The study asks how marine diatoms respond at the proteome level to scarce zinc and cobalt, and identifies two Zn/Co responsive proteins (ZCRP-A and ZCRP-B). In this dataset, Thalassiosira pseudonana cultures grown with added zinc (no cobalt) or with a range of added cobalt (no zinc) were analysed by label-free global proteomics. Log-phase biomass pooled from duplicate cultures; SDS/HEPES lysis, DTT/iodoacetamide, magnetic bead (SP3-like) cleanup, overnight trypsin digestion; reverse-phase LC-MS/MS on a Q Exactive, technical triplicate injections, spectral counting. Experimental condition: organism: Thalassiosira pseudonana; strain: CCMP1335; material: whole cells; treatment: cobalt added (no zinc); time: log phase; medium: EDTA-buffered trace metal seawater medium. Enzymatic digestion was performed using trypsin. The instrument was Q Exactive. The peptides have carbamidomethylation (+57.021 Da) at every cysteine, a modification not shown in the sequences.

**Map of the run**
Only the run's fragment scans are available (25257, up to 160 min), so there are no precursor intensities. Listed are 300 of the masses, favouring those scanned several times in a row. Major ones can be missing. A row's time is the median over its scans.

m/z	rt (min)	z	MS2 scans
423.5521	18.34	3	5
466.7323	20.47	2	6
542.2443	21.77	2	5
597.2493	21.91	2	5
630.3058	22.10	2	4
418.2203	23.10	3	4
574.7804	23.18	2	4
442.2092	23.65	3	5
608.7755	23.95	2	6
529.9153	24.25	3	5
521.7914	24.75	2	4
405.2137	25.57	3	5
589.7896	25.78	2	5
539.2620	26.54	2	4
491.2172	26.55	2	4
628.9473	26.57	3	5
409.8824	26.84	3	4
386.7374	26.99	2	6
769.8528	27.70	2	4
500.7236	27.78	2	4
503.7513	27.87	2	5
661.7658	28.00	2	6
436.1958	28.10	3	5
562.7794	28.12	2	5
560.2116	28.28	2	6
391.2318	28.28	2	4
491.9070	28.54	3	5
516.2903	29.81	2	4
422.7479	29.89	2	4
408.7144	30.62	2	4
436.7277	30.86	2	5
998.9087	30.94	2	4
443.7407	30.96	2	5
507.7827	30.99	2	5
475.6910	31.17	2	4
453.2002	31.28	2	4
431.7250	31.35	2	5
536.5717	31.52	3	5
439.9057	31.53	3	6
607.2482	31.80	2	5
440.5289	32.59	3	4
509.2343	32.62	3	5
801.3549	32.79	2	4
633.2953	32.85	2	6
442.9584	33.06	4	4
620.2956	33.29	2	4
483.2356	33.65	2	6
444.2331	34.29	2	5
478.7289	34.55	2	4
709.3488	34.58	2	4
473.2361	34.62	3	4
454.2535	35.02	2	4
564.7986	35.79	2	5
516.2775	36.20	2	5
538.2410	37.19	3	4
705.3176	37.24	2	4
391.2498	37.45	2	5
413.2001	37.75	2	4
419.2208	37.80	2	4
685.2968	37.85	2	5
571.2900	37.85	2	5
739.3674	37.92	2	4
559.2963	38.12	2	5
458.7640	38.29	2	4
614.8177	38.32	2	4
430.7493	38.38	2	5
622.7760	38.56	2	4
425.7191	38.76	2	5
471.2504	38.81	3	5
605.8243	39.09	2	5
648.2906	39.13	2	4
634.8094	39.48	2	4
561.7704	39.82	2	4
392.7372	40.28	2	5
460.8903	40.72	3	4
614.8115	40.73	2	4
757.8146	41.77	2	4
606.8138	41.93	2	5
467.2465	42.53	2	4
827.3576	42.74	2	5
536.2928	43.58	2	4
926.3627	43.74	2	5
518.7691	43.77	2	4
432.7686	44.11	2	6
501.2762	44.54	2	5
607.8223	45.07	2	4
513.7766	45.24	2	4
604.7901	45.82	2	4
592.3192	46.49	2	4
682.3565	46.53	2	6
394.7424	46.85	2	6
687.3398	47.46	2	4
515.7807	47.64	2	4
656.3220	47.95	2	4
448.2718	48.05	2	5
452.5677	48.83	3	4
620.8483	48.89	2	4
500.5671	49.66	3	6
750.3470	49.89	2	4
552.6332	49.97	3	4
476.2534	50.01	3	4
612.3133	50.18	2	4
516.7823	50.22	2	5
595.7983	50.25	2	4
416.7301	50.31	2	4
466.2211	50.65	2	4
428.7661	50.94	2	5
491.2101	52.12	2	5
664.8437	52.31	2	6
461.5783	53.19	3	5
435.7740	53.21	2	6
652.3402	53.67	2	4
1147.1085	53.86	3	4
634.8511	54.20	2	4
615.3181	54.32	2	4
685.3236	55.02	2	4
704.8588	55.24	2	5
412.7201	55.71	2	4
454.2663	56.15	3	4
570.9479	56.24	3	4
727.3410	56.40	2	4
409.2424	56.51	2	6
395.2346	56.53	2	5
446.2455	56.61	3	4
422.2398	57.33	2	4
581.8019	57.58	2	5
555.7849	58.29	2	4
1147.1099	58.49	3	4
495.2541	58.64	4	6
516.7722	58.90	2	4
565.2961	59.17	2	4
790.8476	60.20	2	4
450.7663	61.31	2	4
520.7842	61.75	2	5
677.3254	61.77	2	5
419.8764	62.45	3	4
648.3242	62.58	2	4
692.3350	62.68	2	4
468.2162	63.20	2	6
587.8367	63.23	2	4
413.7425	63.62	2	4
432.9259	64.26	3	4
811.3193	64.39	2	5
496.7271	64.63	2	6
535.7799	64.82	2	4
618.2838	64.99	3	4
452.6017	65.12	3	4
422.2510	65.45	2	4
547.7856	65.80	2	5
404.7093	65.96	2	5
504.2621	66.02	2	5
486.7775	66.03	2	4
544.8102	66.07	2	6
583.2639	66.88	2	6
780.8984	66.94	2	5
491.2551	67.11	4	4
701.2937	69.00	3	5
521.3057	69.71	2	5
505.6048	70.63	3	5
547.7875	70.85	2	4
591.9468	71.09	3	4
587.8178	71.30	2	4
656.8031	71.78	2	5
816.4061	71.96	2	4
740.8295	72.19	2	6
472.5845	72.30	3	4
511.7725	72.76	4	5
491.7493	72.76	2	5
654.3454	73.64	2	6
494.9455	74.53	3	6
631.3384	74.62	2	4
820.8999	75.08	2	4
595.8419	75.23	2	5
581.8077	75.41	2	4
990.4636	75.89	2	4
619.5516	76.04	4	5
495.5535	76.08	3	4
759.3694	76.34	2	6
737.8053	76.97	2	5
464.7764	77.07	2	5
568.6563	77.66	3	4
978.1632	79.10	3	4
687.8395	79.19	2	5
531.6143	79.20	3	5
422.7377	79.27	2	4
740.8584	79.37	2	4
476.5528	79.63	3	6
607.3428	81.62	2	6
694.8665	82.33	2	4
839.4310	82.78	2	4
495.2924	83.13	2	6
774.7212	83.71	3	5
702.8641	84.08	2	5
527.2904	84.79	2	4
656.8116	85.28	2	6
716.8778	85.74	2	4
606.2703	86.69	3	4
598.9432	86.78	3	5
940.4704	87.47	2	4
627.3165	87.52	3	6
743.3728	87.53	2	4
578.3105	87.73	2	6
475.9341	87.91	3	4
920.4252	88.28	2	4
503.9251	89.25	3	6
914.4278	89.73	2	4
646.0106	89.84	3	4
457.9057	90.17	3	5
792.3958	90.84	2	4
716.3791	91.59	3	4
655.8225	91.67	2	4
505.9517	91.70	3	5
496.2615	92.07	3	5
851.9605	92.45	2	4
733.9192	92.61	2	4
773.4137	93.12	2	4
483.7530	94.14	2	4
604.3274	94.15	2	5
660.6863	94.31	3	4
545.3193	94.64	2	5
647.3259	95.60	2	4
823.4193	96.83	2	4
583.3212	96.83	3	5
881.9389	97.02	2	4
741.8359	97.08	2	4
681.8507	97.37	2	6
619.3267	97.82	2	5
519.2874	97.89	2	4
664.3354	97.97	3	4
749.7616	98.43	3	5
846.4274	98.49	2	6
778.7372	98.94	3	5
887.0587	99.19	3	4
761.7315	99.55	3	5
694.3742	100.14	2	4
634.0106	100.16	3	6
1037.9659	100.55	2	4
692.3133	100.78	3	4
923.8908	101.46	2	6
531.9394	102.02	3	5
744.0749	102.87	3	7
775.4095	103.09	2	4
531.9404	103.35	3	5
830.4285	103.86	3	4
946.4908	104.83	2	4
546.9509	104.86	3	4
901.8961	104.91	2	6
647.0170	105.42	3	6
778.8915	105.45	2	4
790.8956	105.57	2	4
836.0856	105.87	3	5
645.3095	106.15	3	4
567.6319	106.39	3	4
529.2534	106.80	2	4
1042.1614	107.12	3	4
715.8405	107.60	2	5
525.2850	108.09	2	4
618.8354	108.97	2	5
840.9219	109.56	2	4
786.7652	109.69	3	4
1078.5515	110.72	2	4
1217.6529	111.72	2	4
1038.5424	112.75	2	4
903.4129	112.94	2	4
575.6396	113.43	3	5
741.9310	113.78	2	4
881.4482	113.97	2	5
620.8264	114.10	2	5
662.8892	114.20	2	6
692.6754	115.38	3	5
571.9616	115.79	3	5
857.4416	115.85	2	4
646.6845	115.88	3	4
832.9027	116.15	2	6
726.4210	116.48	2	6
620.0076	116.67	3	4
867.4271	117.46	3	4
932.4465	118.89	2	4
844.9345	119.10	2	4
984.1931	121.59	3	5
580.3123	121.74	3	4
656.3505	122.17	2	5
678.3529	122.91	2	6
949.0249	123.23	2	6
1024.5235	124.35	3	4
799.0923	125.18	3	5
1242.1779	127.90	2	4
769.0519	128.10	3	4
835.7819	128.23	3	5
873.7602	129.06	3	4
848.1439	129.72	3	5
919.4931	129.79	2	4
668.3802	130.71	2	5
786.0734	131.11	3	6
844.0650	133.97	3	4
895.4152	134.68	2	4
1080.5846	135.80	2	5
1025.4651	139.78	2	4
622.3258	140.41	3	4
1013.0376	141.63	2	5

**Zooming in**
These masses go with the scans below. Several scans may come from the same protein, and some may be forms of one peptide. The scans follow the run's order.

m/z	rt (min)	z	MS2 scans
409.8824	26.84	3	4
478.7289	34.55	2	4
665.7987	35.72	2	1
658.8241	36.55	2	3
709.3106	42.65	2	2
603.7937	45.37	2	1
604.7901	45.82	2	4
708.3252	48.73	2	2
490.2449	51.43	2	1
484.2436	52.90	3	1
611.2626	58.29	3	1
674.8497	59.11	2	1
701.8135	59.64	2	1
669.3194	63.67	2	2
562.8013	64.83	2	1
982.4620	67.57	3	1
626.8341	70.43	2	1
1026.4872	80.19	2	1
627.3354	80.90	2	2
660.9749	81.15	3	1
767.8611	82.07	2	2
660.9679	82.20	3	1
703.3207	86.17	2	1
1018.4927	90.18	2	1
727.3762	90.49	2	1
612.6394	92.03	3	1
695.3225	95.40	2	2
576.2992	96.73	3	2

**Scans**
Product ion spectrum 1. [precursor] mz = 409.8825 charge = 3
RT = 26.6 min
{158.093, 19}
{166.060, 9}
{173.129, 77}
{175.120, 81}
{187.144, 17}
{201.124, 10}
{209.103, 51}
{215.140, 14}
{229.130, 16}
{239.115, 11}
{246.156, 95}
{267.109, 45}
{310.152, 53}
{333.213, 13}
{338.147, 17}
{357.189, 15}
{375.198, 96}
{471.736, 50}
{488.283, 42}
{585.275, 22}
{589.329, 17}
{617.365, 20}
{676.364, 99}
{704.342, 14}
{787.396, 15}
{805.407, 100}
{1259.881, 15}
Interpreted peaks:
175.12 → y1
246.16 → y2
375.20 → y3
488.28 → y4
589.33 → y5
676.36 → y6
805.41 → y7
471.74 → y8^2
215.14 → b2
158.09 → y1-NH3
229.13 → y2-NH3
357.19 → y3-H2O
787.40 → y7-H2O
187.14 → a2
209.10 → internal AH
239.12 → internal HE-CO
267.11 → internal HE
310.15 → internal TAH
338.15 → internal AHE
Match: LTAHESTIEAR (confident, 99%)

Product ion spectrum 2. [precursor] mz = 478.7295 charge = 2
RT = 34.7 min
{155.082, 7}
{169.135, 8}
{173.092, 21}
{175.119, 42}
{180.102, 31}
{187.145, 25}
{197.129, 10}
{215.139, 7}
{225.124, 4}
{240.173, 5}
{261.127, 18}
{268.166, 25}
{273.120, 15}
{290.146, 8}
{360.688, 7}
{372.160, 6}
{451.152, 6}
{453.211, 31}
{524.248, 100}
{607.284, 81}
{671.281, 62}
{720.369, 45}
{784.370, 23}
Interpreted peaks:
175.12 → y1
290.15 → y2
453.21 → y3
524.25 → y4
671.28 → y5
784.37 → y6
173.09 → b2
273.12 → y2-NH3
607.28 → y5-CH4SO
720.37 → y6-CH4SO
155.08 → b2-H2O
268.17 → b3-H2O
187.15 → internal TL-CO
197.13 → internal TL-H2O
215.14 → internal TL
261.13 → internal LM(+15.99)
Match: ATLM(+15.99)AYDR (confident, 99%)

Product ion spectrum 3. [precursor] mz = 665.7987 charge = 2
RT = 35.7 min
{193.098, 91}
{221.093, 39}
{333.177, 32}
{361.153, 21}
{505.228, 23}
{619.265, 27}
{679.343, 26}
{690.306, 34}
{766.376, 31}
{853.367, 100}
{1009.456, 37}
Interpreted peaks:
333.18 → y3
505.23 → y5
619.27 → y6
690.31 → y7
853.37 → y8
1009.46 → y10
221.09 → b2
361.15 → b4-H2O
193.10 → a2
Match: GYTGVYANGDGEK (confident, 99%)

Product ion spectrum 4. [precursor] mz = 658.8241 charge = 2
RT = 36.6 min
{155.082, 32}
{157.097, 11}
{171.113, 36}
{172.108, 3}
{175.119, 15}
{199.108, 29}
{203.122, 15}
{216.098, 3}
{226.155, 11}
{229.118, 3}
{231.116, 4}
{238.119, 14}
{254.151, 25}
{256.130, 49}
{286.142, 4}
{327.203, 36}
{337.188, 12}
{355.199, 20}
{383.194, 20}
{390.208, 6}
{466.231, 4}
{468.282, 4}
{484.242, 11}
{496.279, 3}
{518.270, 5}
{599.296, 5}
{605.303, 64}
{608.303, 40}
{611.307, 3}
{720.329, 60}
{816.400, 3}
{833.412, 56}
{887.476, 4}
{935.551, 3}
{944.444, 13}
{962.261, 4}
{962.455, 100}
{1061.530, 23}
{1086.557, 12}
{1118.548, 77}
Interpreted peaks:
175.12 → y1
390.21 → y3
518.27 → y4
605.30 → y5
720.33 → y6
833.41 → y7
962.46 → y8
1061.53 → y9
1118.55 → y10
608.30 → y11^2
199.11 → b2
256.13 → b3
355.20 → b4
484.24 → b5
944.44 → y8-H2O
599.30 → y11-H2O^2
238.12 → b3-H2O
337.19 → b4-H2O
466.23 → b5-H2O
171.11 → a2
327.20 → a4
155.08 → internal PG
157.10 → internal GV
216.10 → internal SQ
229.12 → internal VE
254.15 → internal PGV
286.14 → internal GVE
383.19 → internal PGVE
496.28 → internal PGVEI
611.31 → internal PGVEID
Match: TPGVEIDSQSQR (confident, 99%)

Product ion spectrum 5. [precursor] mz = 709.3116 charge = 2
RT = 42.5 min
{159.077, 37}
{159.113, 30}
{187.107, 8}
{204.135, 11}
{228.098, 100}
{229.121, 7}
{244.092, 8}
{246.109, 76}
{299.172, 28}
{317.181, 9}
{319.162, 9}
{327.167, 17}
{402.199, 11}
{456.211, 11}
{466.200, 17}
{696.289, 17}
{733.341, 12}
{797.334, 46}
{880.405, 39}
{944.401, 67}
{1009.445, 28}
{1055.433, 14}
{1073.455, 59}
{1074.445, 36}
Interpreted peaks:
204.14 → y2
319.16 → y3
466.20 → y4
696.29 → y6
797.33 → y7
944.40 → y8
1073.46 → y9
159.08 → b2
246.11 → b3
187.11 → y2-NH3
402.20 → y4-CH4SO
733.34 → y7-CH4SO
880.41 → y8-CH4SO
1009.45 → y9-CH4SO
1055.43 → y9-H2O
228.10 → b3-H2O
327.17 → b4-H2O
456.21 → b5-H2O
229.12 → internal VE
Match: TGSVEFTTEM(+15.99)DGK (confident, 99%)

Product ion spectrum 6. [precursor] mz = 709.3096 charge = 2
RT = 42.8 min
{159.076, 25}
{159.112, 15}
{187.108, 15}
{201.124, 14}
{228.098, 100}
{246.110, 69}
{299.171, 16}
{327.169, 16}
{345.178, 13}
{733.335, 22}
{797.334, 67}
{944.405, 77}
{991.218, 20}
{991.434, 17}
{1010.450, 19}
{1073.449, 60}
The same precursor as scan 5 and at about the same time. Recurring here: scan 5's b2, b3, y7, y8 and y9.
Interpreted peaks:
797.33 → y7
944.41 → y8
1073.45 → y9
159.08 → b2
246.11 → b3
345.18 → b4
187.11 → y2-NH3
733.34 → y7-CH4SO
228.10 → b3-H2O
327.17 → b4-H2O
Match: TGSVEFTTEM(+15.99)DGK (fairly confident, 90%)

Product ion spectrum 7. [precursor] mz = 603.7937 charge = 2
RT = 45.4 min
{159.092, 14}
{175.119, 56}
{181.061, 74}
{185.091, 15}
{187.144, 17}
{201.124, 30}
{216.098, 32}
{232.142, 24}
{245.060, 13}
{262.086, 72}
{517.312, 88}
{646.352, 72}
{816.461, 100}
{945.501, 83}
Interpreted peaks:
175.12 → y1
517.31 → y5
646.35 → y6
816.46 → y8
945.50 → y9
262.09 → b2
245.06 → b2-NH3
Match: NM(+15.99)EGLEGATIR (confident, 99%)

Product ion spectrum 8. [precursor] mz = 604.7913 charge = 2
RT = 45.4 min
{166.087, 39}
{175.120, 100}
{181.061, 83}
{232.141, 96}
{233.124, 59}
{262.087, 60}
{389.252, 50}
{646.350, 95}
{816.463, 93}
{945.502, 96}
Interpreted peaks:
175.12 → y1
389.25 → y3
646.35 → y6
816.46 → y8
945.50 → y9
262.09 → b2
Match: NM(+15.99)EGLEGATIR picked at isotope +2 (fairly confident, 90%)

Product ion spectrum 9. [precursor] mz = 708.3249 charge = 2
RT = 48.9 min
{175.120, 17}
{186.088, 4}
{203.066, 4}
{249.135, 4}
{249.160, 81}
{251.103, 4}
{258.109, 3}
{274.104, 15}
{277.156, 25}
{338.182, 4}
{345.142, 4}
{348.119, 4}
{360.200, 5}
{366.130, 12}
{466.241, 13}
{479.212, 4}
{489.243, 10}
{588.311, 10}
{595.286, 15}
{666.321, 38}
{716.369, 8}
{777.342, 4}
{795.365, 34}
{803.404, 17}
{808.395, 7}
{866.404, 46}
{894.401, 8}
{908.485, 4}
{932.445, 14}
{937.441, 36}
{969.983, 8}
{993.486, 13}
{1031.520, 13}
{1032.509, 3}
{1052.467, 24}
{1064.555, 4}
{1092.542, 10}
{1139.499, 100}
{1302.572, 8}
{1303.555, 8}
Interpreted peaks:
175.12 → y1
338.18 → y2
466.24 → y3
595.29 → y4
666.32 → y5
795.37 → y6
866.40 → y7
937.44 → y8
1052.47 → y9
1139.50 → y10
1302.57 → y11
277.16 → b2
479.21 → b4
249.16 → a2
203.07 → internal SD
251.10 → internal YS
258.11 → internal EQ
274.10 → internal SDA
345.14 → internal SDAA
348.12 → internal YSD-H2O
366.13 → internal YSD
Match: LYSDAAEAEQYR (confident, 99%)

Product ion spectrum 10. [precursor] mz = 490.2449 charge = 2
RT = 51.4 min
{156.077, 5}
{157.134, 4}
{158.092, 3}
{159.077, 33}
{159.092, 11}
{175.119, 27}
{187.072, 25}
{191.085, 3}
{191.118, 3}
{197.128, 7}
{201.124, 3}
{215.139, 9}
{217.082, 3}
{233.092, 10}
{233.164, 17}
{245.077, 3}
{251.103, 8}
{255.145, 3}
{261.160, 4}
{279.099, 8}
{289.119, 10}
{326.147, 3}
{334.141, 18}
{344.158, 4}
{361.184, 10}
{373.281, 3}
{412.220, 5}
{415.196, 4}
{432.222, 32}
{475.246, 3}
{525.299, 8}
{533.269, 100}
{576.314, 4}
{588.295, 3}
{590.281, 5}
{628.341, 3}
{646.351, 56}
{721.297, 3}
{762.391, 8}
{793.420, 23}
Interpreted peaks:
175.12 → y1
361.18 → y3
432.22 → y4
533.27 → y5
646.35 → y6
793.42 → y7
187.07 → b2
334.14 → b3
158.09 → y1-NH3
344.16 → y3-NH3
415.20 → y4-NH3
628.34 → y6-H2O
159.08 → a2
197.13 → internal LT-H2O
215.14 → internal LT
233.16 → internal FL-CO
261.16 → internal FL
Match: DAFLTAGER (confident, 99%)

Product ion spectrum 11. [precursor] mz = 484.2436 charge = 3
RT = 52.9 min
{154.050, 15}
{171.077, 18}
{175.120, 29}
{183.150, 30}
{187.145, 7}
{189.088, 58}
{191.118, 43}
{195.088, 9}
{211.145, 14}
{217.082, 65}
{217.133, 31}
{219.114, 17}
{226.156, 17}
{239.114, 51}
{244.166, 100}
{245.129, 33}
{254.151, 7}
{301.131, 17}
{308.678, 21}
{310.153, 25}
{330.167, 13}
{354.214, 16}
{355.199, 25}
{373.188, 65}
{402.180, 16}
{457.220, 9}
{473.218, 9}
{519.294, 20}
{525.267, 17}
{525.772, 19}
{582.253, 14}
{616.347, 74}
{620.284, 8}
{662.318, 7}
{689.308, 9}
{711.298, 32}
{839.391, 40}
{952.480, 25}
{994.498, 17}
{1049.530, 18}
Interpreted peaks:
175.12 → y1
582.25 → y4
711.30 → y5
839.39 → y6
952.48 → y7
1049.53 → y8
525.27 → y8^2
217.08 → b2
330.17 → b3
189.09 → a2
525.77 → y8^2 13C
Match: SELAPLKEEYDR picked at isotope +1 (fairly confident, 90%)

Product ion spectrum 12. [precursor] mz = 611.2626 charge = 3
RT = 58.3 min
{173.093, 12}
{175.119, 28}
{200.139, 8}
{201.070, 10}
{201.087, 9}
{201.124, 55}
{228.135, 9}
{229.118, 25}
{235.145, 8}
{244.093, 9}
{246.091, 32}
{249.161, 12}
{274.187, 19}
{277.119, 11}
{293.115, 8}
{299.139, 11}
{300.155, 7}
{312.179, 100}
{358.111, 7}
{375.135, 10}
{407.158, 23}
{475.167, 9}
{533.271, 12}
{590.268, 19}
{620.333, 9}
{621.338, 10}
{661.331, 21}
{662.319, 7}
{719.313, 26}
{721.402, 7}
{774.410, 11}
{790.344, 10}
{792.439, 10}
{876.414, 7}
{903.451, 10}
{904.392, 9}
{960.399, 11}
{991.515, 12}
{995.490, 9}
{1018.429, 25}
Interpreted peaks:
175.12 → y1
312.18 → y2
590.27 → y4
719.31 → y5
790.34 → y6
904.39 → y7
1018.43 → y8
246.09 → b2
375.14 → b3
358.11 → b3-NH3
173.09 → internal AE-CO
200.14 → internal LN-CO
201.09 → internal AE
228.14 → internal LN
244.09 → internal NE
293.12 → internal EY
407.16 → internal NEY
Match: MNEYYLNNAEYDHR (confident, 99%)

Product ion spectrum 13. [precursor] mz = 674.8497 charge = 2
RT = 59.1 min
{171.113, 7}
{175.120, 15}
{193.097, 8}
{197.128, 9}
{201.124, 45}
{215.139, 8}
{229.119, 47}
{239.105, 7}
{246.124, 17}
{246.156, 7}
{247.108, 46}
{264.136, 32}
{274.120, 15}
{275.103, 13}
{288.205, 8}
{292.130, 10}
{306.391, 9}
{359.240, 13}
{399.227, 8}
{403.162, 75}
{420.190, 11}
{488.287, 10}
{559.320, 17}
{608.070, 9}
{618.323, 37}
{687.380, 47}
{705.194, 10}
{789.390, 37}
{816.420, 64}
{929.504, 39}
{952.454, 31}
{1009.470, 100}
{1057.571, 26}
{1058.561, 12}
Interpreted peaks:
175.12 → y1
246.16 → y2
359.24 → y3
488.29 → y4
559.32 → y5
687.38 → y6
816.42 → y7
929.50 → y8
1057.57 → y9
292.13 → b2
420.19 → b3
274.12 → b2-H2O
275.10 → b2-NH3
403.16 → b3-NH3
264.14 → a2
Match: QYQLEQAELAR (fairly confident, 90%)
Probable co-eluting peptide: DLIGYGNPATSSR (2+, m/z 675.84): b2 229.12, b4 399.23, y6 618.32, y8 789.39, y9 952.45, y10 1009.47

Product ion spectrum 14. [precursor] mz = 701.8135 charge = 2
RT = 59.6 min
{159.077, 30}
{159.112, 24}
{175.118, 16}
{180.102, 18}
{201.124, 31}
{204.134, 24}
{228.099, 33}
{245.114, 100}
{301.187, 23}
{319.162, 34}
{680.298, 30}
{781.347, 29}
Interpreted peaks:
204.13 → y2
319.16 → y3
680.30 → y6
781.35 → y7
159.08 → b2
228.10 → b3-H2O
Match: TGSVEFTTEMDGK picked at isotope +1 (fairly confident, 90%)

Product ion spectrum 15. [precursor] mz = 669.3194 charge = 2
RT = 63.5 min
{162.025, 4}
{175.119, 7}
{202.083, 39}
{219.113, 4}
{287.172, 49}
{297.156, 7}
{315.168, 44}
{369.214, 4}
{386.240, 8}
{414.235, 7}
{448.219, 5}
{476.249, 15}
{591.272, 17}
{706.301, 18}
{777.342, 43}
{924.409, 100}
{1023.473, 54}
Interpreted peaks:
175.12 → y1
476.25 → y4
591.27 → y5
706.30 → y6
777.34 → y7
924.41 → y8
1023.47 → y9
202.08 → b3
315.17 → b4
414.24 → b5
297.16 → b4-H2O
287.17 → a4
386.24 → a5
219.11 → internal FA
Match: SGGLVFADDEATR (confident, 99%)

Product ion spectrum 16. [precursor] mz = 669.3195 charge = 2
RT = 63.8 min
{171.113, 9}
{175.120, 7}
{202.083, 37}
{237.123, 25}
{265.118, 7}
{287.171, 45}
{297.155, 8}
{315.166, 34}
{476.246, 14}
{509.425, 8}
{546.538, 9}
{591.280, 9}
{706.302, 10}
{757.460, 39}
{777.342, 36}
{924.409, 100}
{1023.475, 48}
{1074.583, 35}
The same precursor as scan 15 and at about the same time. Recurring here: scan 15's b4, y1, y4, y5, y6, y7, y8 and y9.
Interpreted peaks:
175.12 → y1
476.25 → y4
591.28 → y5
706.30 → y6
777.34 → y7
924.41 → y8
1023.48 → y9
202.08 → b3
315.17 → b4
297.16 → b4-H2O
287.17 → a4
171.11 → internal GL
Match: SGGLVFADDEATR (confident, 99%)

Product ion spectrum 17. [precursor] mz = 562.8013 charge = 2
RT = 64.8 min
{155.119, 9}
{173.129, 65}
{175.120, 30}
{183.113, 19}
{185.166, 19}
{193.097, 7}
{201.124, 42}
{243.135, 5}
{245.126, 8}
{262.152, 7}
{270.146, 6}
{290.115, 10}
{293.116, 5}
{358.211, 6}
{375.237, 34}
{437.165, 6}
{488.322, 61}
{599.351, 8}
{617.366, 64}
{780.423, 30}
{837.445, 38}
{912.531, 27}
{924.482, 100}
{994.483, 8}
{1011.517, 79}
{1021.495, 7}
Interpreted peaks:
175.12 → y1
262.15 → y2
375.24 → y3
488.32 → y4
617.37 → y5
780.42 → y6
837.45 → y7
924.48 → y8
1011.52 → y9
201.12 → b2
245.13 → y2-NH3
358.21 → y3-NH3
599.35 → y5-H2O
994.48 → y9-NH3
183.11 → b2-H2O
270.15 → b3-H2O
173.13 → a2
243.14 → internal EI
293.12 → internal YE
Match: LSSGYEILSR (confident, 99%)

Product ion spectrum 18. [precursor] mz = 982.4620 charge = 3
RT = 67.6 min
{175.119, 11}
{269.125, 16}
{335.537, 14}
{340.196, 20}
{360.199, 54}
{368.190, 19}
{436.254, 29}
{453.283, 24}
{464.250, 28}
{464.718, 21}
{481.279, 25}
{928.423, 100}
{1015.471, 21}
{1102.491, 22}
Interpreted peaks:
175.12 → y1
360.20 → y3
928.42 → y9
464.72 → y9^2
1102.49 → y11
269.13 → b3
368.19 → b4
481.28 → b5
464.25 → b5-NH3
340.20 → a4
453.28 → a5
Match: GPNVLPGAYGSLQSGEQTSSSPGNQGDGQR (fairly confident, 90%)

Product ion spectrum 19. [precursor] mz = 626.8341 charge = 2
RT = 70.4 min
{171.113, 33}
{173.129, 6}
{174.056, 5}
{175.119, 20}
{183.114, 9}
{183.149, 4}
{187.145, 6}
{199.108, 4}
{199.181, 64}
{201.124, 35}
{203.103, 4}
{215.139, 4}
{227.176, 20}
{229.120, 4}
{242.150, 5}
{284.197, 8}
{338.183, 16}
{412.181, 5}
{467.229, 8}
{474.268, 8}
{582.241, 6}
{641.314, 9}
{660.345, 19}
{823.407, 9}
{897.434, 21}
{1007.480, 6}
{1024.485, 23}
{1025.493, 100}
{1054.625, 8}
Interpreted peaks:
175.12 → y1
338.18 → y2
467.23 → y3
897.43 → y7
1025.49 → y9
227.18 → b2
284.20 → b3
1007.48 → y9-H2O
199.18 → a2
171.11 → internal IG
187.15 → internal TL-CO
201.12 → internal LD-CO
203.10 → internal TT
215.14 → internal TL
229.12 → internal LD
242.15 → internal IGA
Match: LIGATTLDEYR picked at isotope +1 (confident, 99%)

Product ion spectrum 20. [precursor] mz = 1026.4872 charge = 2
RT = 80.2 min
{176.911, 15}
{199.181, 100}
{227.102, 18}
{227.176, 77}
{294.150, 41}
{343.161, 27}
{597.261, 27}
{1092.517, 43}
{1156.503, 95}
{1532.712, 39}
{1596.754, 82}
Interpreted peaks:
294.15 → y2
597.26 → y5
1156.50 → y10
1596.75 → y14
227.18 → b2
1092.52 → y10-CH4SO
199.18 → a2
227.10 → internal PE
343.16 → internal LND
Match: LLNDPETISTLEESTDM(+15.99)K (fairly confident, 90%)

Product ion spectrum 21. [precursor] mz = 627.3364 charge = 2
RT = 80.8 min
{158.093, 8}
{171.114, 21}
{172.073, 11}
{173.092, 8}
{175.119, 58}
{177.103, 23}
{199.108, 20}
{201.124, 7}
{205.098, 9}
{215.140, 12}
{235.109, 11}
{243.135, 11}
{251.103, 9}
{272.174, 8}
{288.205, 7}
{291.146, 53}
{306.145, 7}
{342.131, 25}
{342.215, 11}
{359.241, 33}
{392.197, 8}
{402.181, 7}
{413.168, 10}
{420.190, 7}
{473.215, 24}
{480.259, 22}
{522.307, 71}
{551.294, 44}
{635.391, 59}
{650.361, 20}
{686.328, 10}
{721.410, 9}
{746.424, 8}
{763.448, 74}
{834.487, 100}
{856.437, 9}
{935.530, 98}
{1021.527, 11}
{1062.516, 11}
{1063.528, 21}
Interpreted peaks:
175.12 → y1
288.21 → y2
359.24 → y3
522.31 → y4
635.39 → y5
763.45 → y6
834.49 → y7
935.53 → y8
172.07 → b3
420.19 → b5
158.09 → y1-NH3
342.22 → y3-NH3
746.42 → y6-NH3
402.18 → b5-H2O
473.22 → b6-H2O
392.20 → a5
173.09 → internal TA
177.10 → internal GF-CO
205.10 → internal GF
235.11 → internal YA
306.15 → internal GFT
Match: GGGFTAQIYAIR (confident, 99%)

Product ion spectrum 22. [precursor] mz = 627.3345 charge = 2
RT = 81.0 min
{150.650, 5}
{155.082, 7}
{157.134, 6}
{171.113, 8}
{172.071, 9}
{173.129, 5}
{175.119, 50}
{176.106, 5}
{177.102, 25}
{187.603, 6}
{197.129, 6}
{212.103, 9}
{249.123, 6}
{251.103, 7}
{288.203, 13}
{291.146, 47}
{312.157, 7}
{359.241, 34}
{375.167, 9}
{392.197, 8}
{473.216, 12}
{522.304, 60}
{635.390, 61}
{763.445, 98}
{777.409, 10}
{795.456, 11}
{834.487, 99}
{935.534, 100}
The same precursor as scan 21 and at about the same time. The peaks in common include scan 21's y1, y2, y3, y4, y5, y6, y7 and y8.
Interpreted peaks:
175.12 → y1
288.20 → y2
359.24 → y3
522.30 → y4
635.39 → y5
763.45 → y6
834.49 → y7
935.53 → y8
172.07 → b3
473.22 → b6-H2O
249.12 → internal FT
Match: GGGFTAQIYAIR (confident, 99%)

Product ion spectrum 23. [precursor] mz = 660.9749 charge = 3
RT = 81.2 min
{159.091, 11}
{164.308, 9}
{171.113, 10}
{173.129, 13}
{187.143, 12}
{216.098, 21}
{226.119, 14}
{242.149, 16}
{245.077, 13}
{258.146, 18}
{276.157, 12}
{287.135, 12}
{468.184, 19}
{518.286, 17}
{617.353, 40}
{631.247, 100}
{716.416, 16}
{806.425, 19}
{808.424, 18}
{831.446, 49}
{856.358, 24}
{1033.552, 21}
Interpreted peaks:
276.16 → y2
518.29 → y4
617.35 → y5
716.42 → y6
831.45 → y7
468.18 → b4
631.25 → b5
856.36 → b8
258.15 → y2-H2O
226.12 → internal PAG
Match: TDHNYPAGFM(+15.99)DVVELEK (fairly confident, 90%)

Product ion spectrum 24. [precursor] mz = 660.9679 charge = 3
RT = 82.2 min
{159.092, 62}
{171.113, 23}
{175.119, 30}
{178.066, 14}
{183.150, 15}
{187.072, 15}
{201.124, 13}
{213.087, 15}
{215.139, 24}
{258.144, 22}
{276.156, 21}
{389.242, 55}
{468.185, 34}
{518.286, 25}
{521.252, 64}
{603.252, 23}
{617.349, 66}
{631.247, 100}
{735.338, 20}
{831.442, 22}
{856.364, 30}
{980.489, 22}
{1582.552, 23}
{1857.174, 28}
Same precursor as scan 23. Recurring here: scan 23's b4, b5, b8, y2, y4, y5 and y7.
Interpreted peaks:
276.16 → y2
389.24 → y3
518.29 → y4
617.35 → y5
831.44 → y7
468.19 → b4
631.25 → b5
856.36 → b8
258.14 → y2-H2O
603.25 → a5
Match: TDHNYPAGFM(+15.99)DVVELEK (fairly confident, 90%)

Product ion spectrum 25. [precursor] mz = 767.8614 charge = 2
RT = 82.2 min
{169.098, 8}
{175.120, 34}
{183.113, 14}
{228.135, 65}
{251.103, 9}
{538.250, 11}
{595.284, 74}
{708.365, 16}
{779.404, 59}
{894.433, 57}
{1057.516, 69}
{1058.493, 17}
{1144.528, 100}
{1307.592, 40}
Interpreted peaks:
175.12 → y1
595.28 → y5
708.37 → y6
779.40 → y7
894.43 → y8
1144.53 → y10
1307.59 → y11
228.14 → b3
251.10 → internal YS
Match: GAVYSYDAIGSFER (confident, 99%)

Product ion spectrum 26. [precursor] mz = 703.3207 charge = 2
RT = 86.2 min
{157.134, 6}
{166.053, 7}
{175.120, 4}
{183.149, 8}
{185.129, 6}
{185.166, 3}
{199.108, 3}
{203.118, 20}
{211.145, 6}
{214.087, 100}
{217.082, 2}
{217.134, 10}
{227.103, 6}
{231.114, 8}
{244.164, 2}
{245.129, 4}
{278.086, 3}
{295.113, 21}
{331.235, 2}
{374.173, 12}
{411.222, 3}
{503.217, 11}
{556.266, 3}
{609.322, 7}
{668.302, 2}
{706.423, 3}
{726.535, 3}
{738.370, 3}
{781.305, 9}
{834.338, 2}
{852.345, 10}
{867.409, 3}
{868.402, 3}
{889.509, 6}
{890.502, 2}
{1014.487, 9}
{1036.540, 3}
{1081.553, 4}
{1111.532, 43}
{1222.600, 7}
Interpreted peaks:
331.24 → y3
609.32 → y5
738.37 → y6
867.41 → y7
1014.49 → y8
1111.53 → y9
556.27 → y9^2
295.11 → b2
231.11 → b2-CH4SO
374.17 → internal PFE
503.22 → internal PFEE
781.31 → internal PFEEYD
Match: FM(+15.99)PFEEYDAIK (confident, 99%)

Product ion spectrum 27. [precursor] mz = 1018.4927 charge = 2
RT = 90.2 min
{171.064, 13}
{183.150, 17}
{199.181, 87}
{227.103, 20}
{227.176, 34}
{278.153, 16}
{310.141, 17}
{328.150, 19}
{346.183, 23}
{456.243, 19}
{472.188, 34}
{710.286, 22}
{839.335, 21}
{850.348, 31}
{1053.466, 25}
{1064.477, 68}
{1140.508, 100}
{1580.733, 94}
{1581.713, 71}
Relative to scan 20, the neutral mass is about 15.99 Da lighter. Recurring here: that scan's b2. Moved by the same mass: scan 20's y2 to 278.15, y10 to 1140.51, y14 to 1580.73.
Interpreted peaks:
278.15 → y2
839.34 → y7
1053.47 → y9
1140.51 → y10
1580.73 → y14
227.18 → b2
456.24 → b4
199.18 → a2
227.10 → internal PE
310.14 → internal PET-H2O
328.15 → internal PET
Match: LLNDPETISTLEESTDMK (fairly confident, 90%)

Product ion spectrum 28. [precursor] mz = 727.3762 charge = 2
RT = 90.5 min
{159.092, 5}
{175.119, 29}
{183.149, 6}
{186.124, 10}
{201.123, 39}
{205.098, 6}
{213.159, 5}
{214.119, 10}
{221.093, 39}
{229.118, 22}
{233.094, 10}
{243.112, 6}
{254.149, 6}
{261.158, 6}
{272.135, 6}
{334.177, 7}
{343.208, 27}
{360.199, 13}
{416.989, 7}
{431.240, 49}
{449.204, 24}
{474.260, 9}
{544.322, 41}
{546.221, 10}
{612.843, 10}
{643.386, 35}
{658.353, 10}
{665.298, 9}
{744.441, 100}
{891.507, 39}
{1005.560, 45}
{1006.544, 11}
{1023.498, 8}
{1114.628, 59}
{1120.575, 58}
Interpreted peaks:
175.12 → y1
360.20 → y3
431.24 → y4
544.32 → y5
643.39 → y6
744.44 → y7
891.51 → y8
1005.56 → y9
1120.58 → y10
221.09 → b2
334.18 → b3
449.20 → b4
272.14 → y2-NH3
546.22 → b5-NH3
201.12 → internal TV
213.16 → internal VI
229.12 → internal LD
Match: YGLDNFTVIAANR (confident, 99%)

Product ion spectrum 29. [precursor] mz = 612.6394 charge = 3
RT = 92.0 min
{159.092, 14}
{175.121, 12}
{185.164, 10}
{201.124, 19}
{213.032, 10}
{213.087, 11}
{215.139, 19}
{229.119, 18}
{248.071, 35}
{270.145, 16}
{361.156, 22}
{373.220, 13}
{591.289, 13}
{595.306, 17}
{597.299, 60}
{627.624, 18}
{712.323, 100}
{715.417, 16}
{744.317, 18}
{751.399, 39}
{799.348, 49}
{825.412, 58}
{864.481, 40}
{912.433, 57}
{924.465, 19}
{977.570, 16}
Interpreted peaks:
175.12 → y1
597.30 → y5
712.32 → y6
825.41 → y7
799.35 → b7
912.43 → b8
201.12 → internal DI-CO
213.09 → internal DP
229.12 → internal DI
Match: VKEDPDDIVIDFTSSR (fairly confident, 90%)

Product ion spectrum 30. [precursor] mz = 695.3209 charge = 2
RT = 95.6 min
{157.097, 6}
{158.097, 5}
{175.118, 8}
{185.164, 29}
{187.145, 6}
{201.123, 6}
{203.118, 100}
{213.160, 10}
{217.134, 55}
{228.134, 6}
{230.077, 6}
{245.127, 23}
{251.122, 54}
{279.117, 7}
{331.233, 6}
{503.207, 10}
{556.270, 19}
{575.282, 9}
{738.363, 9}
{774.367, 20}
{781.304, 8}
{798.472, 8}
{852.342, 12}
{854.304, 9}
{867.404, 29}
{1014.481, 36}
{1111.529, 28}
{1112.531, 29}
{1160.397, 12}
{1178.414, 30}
Against scan 26, the neutral mass is about 16.00 Da lighter. Shared peaks include scan 26's y3, y6, y7, y8, y9 and y9^2. Moved by the same mass: scan 26's b2 to 279.12.
Interpreted peaks:
331.23 → y3
738.36 → y6
867.40 → y7
1014.48 → y8
1111.53 → y9
556.27 → y9^2
279.12 → b2
251.12 → a2
781.30 → internal PFEEYD
1112.53 → y9 13C
Match: FMPFEEYDAIK (confident, 99%)

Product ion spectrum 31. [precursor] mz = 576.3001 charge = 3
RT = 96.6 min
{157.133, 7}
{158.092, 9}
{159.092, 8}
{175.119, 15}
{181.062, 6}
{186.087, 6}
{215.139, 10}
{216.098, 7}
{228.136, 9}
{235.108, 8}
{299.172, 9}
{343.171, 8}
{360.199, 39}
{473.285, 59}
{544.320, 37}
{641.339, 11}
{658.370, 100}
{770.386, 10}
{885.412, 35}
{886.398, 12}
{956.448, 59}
Interpreted peaks:
175.12 → y1
360.20 → y3
473.29 → y4
544.32 → y5
658.37 → y6
770.39 → b7
885.41 → b8
956.45 → b9
158.09 → y1-NH3
343.17 → y3-NH3
641.34 → y6-NH3
186.09 → internal NA
228.14 → internal IN
299.17 → internal AIN
Match: VFDHSALDAINALANR (confident, 99%)

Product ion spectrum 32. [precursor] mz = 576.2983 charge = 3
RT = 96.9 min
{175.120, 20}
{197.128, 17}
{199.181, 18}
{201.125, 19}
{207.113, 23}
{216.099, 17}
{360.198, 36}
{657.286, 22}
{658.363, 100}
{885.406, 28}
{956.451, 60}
The same precursor as scan 31 and at about the same time. Shared peaks include that scan's b8, b9, y1, y3 and y6.
Interpreted peaks:
175.12 → y1
360.20 → y3
658.36 → y6
657.29 → b6
885.41 → b8
956.45 → b9
Match: VFDHSALDAINALANR (fairly confident, 90%)

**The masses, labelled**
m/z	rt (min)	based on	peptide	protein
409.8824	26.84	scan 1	LTAHESTIEAR	Uncharacterized protein (B8CE59)
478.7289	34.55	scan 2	ATLM(+15.99)AYDR	RS16
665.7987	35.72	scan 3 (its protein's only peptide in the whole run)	GYTGVYANGDGEK	Aliphatic amidase (B8C0K1) (rests on one peptide)
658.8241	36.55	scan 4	TPGVEIDSQSQR	GOLD domain-containing protein (B8BWE4)
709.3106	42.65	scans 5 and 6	TGSVEFTTEM(+15.99)DGK	GOLD domain-containing protein (B8BWE4)
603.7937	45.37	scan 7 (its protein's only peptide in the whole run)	NM(+15.99)EGLEGATIR	CCT-theta (B8C655) (rests on one peptide)
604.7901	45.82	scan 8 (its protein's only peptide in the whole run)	NM(+15.99)EGLEGATIR picked at isotope +2	CCT-theta (B8C655) (rests on one peptide)
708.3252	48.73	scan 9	LYSDAAEAEQYR	Uncharacterized protein (B8C144)
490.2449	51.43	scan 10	DAFLTAGER	Proteasome subunit beta (B8BSP9)
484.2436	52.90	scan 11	SELAPLKEEYDR picked at isotope +1	Uncharacterized protein (B8CE59)
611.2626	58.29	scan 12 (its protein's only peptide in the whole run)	MNEYYLNNAEYDHR	Peptidase M10 metallopeptidase domain-containing protein (B8C1M7) (rests on one peptide)
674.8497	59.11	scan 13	QYQLEQAELAR	Uncharacterized protein (B8C1H1)
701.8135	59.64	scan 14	TGSVEFTTEMDGK picked at isotope +1	GOLD domain-containing protein (B8BWE4)
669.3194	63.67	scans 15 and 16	SGGLVFADDEATR	Uncharacterized protein (B8C1H1)
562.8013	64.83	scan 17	LSSGYEILSR	Proteasome subunit beta (B8BSP9)
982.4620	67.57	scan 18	GPNVLPGAYGSLQSGEQTSSSPGNQGDGQR	Uncharacterized protein (B8C144)
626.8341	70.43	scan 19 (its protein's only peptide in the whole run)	LIGATTLDEYR picked at isotope +1	clpC (rests on one peptide)
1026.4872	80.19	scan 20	LLNDPETISTLEESTDM(+15.99)K	Uncharacterized protein (B8CE59)
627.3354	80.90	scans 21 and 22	GGGFTAQIYAIR	RS16
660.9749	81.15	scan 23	TDHNYPAGFM(+15.99)DVVELEK	RS4
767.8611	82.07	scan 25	GAVYSYDAIGSFER	Proteasome subunit beta (B8BSP9)
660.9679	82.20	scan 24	TDHNYPAGFM(+15.99)DVVELEK	RS4
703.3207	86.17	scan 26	FM(+15.99)PFEEYDAIK	Uncharacterized protein (B8CE59)
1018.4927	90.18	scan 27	LLNDPETISTLEESTDMK	Uncharacterized protein (B8CE59)
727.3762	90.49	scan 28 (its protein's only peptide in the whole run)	YGLDNFTVIAANR	Uncharacterized protein (B8CDG0) (rests on one peptide)
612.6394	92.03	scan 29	VKEDPDDIVIDFTSSR	Sulfate transporter (B8LBV2)
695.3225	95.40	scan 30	FMPFEEYDAIK	Uncharacterized protein (B8CE59)
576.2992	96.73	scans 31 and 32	VFDHSALDAINALANR	Sulfate transporter (B8LBV2)

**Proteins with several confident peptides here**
- Scans 1, 11, 20, 26, 27 and 30: 4 peptides of Uncharacterized protein (THAPSDRAFT_25262, B8CE59, Thalassiosira pseudonana). These scans cover residues 146-174, 184-194 and 203-214 of its 270 residues.
- Scans 2, 21 and 22: 2 peptides of RS16, ribosomal protein 16 40S small ribosomal subunit (RS16, B8BZD7, Thalassiosira pseudonana). These scans cover residues 71-82 and 107-114 of its 143 residues.
- Scans 4, 5, 6 and 14: 2 peptides of GOLD domain-containing protein (THAPSDRAFT_40097, B8BWE4, Thalassiosira pseudonana). These scans cover residues 120-132 and 172-183 of its 263 residues.
- Scans 9 and 18: 2 peptides of Uncharacterized protein (THAPSDRAFT_4168, B8C144, Thalassiosira pseudonana). These scans cover residues 83-112 and 537-548 of its 614 residues.
- Scans 10, 17 and 25: 3 peptides of Proteasome subunit beta (THAPSDRAFT_267922, B8BSP9, Thalassiosira pseudonana). These scans cover residues 97-106, 187-200 and 244-252 of its 280 residues.
- Scans 13, 15 and 16: 2 peptides of Uncharacterized protein (THAPSDRAFT_22180, B8C1H1, Thalassiosira pseudonana). These scans cover residues 104-114 and 182-194 of its 281 residues.
- Scans 29, 31 and 32: 2 peptides of Sulfate transporter (THAPSDRAFT_263781, B8LBV2, Thalassiosira pseudonana). These scans cover residues 444-475 of its 526 residues.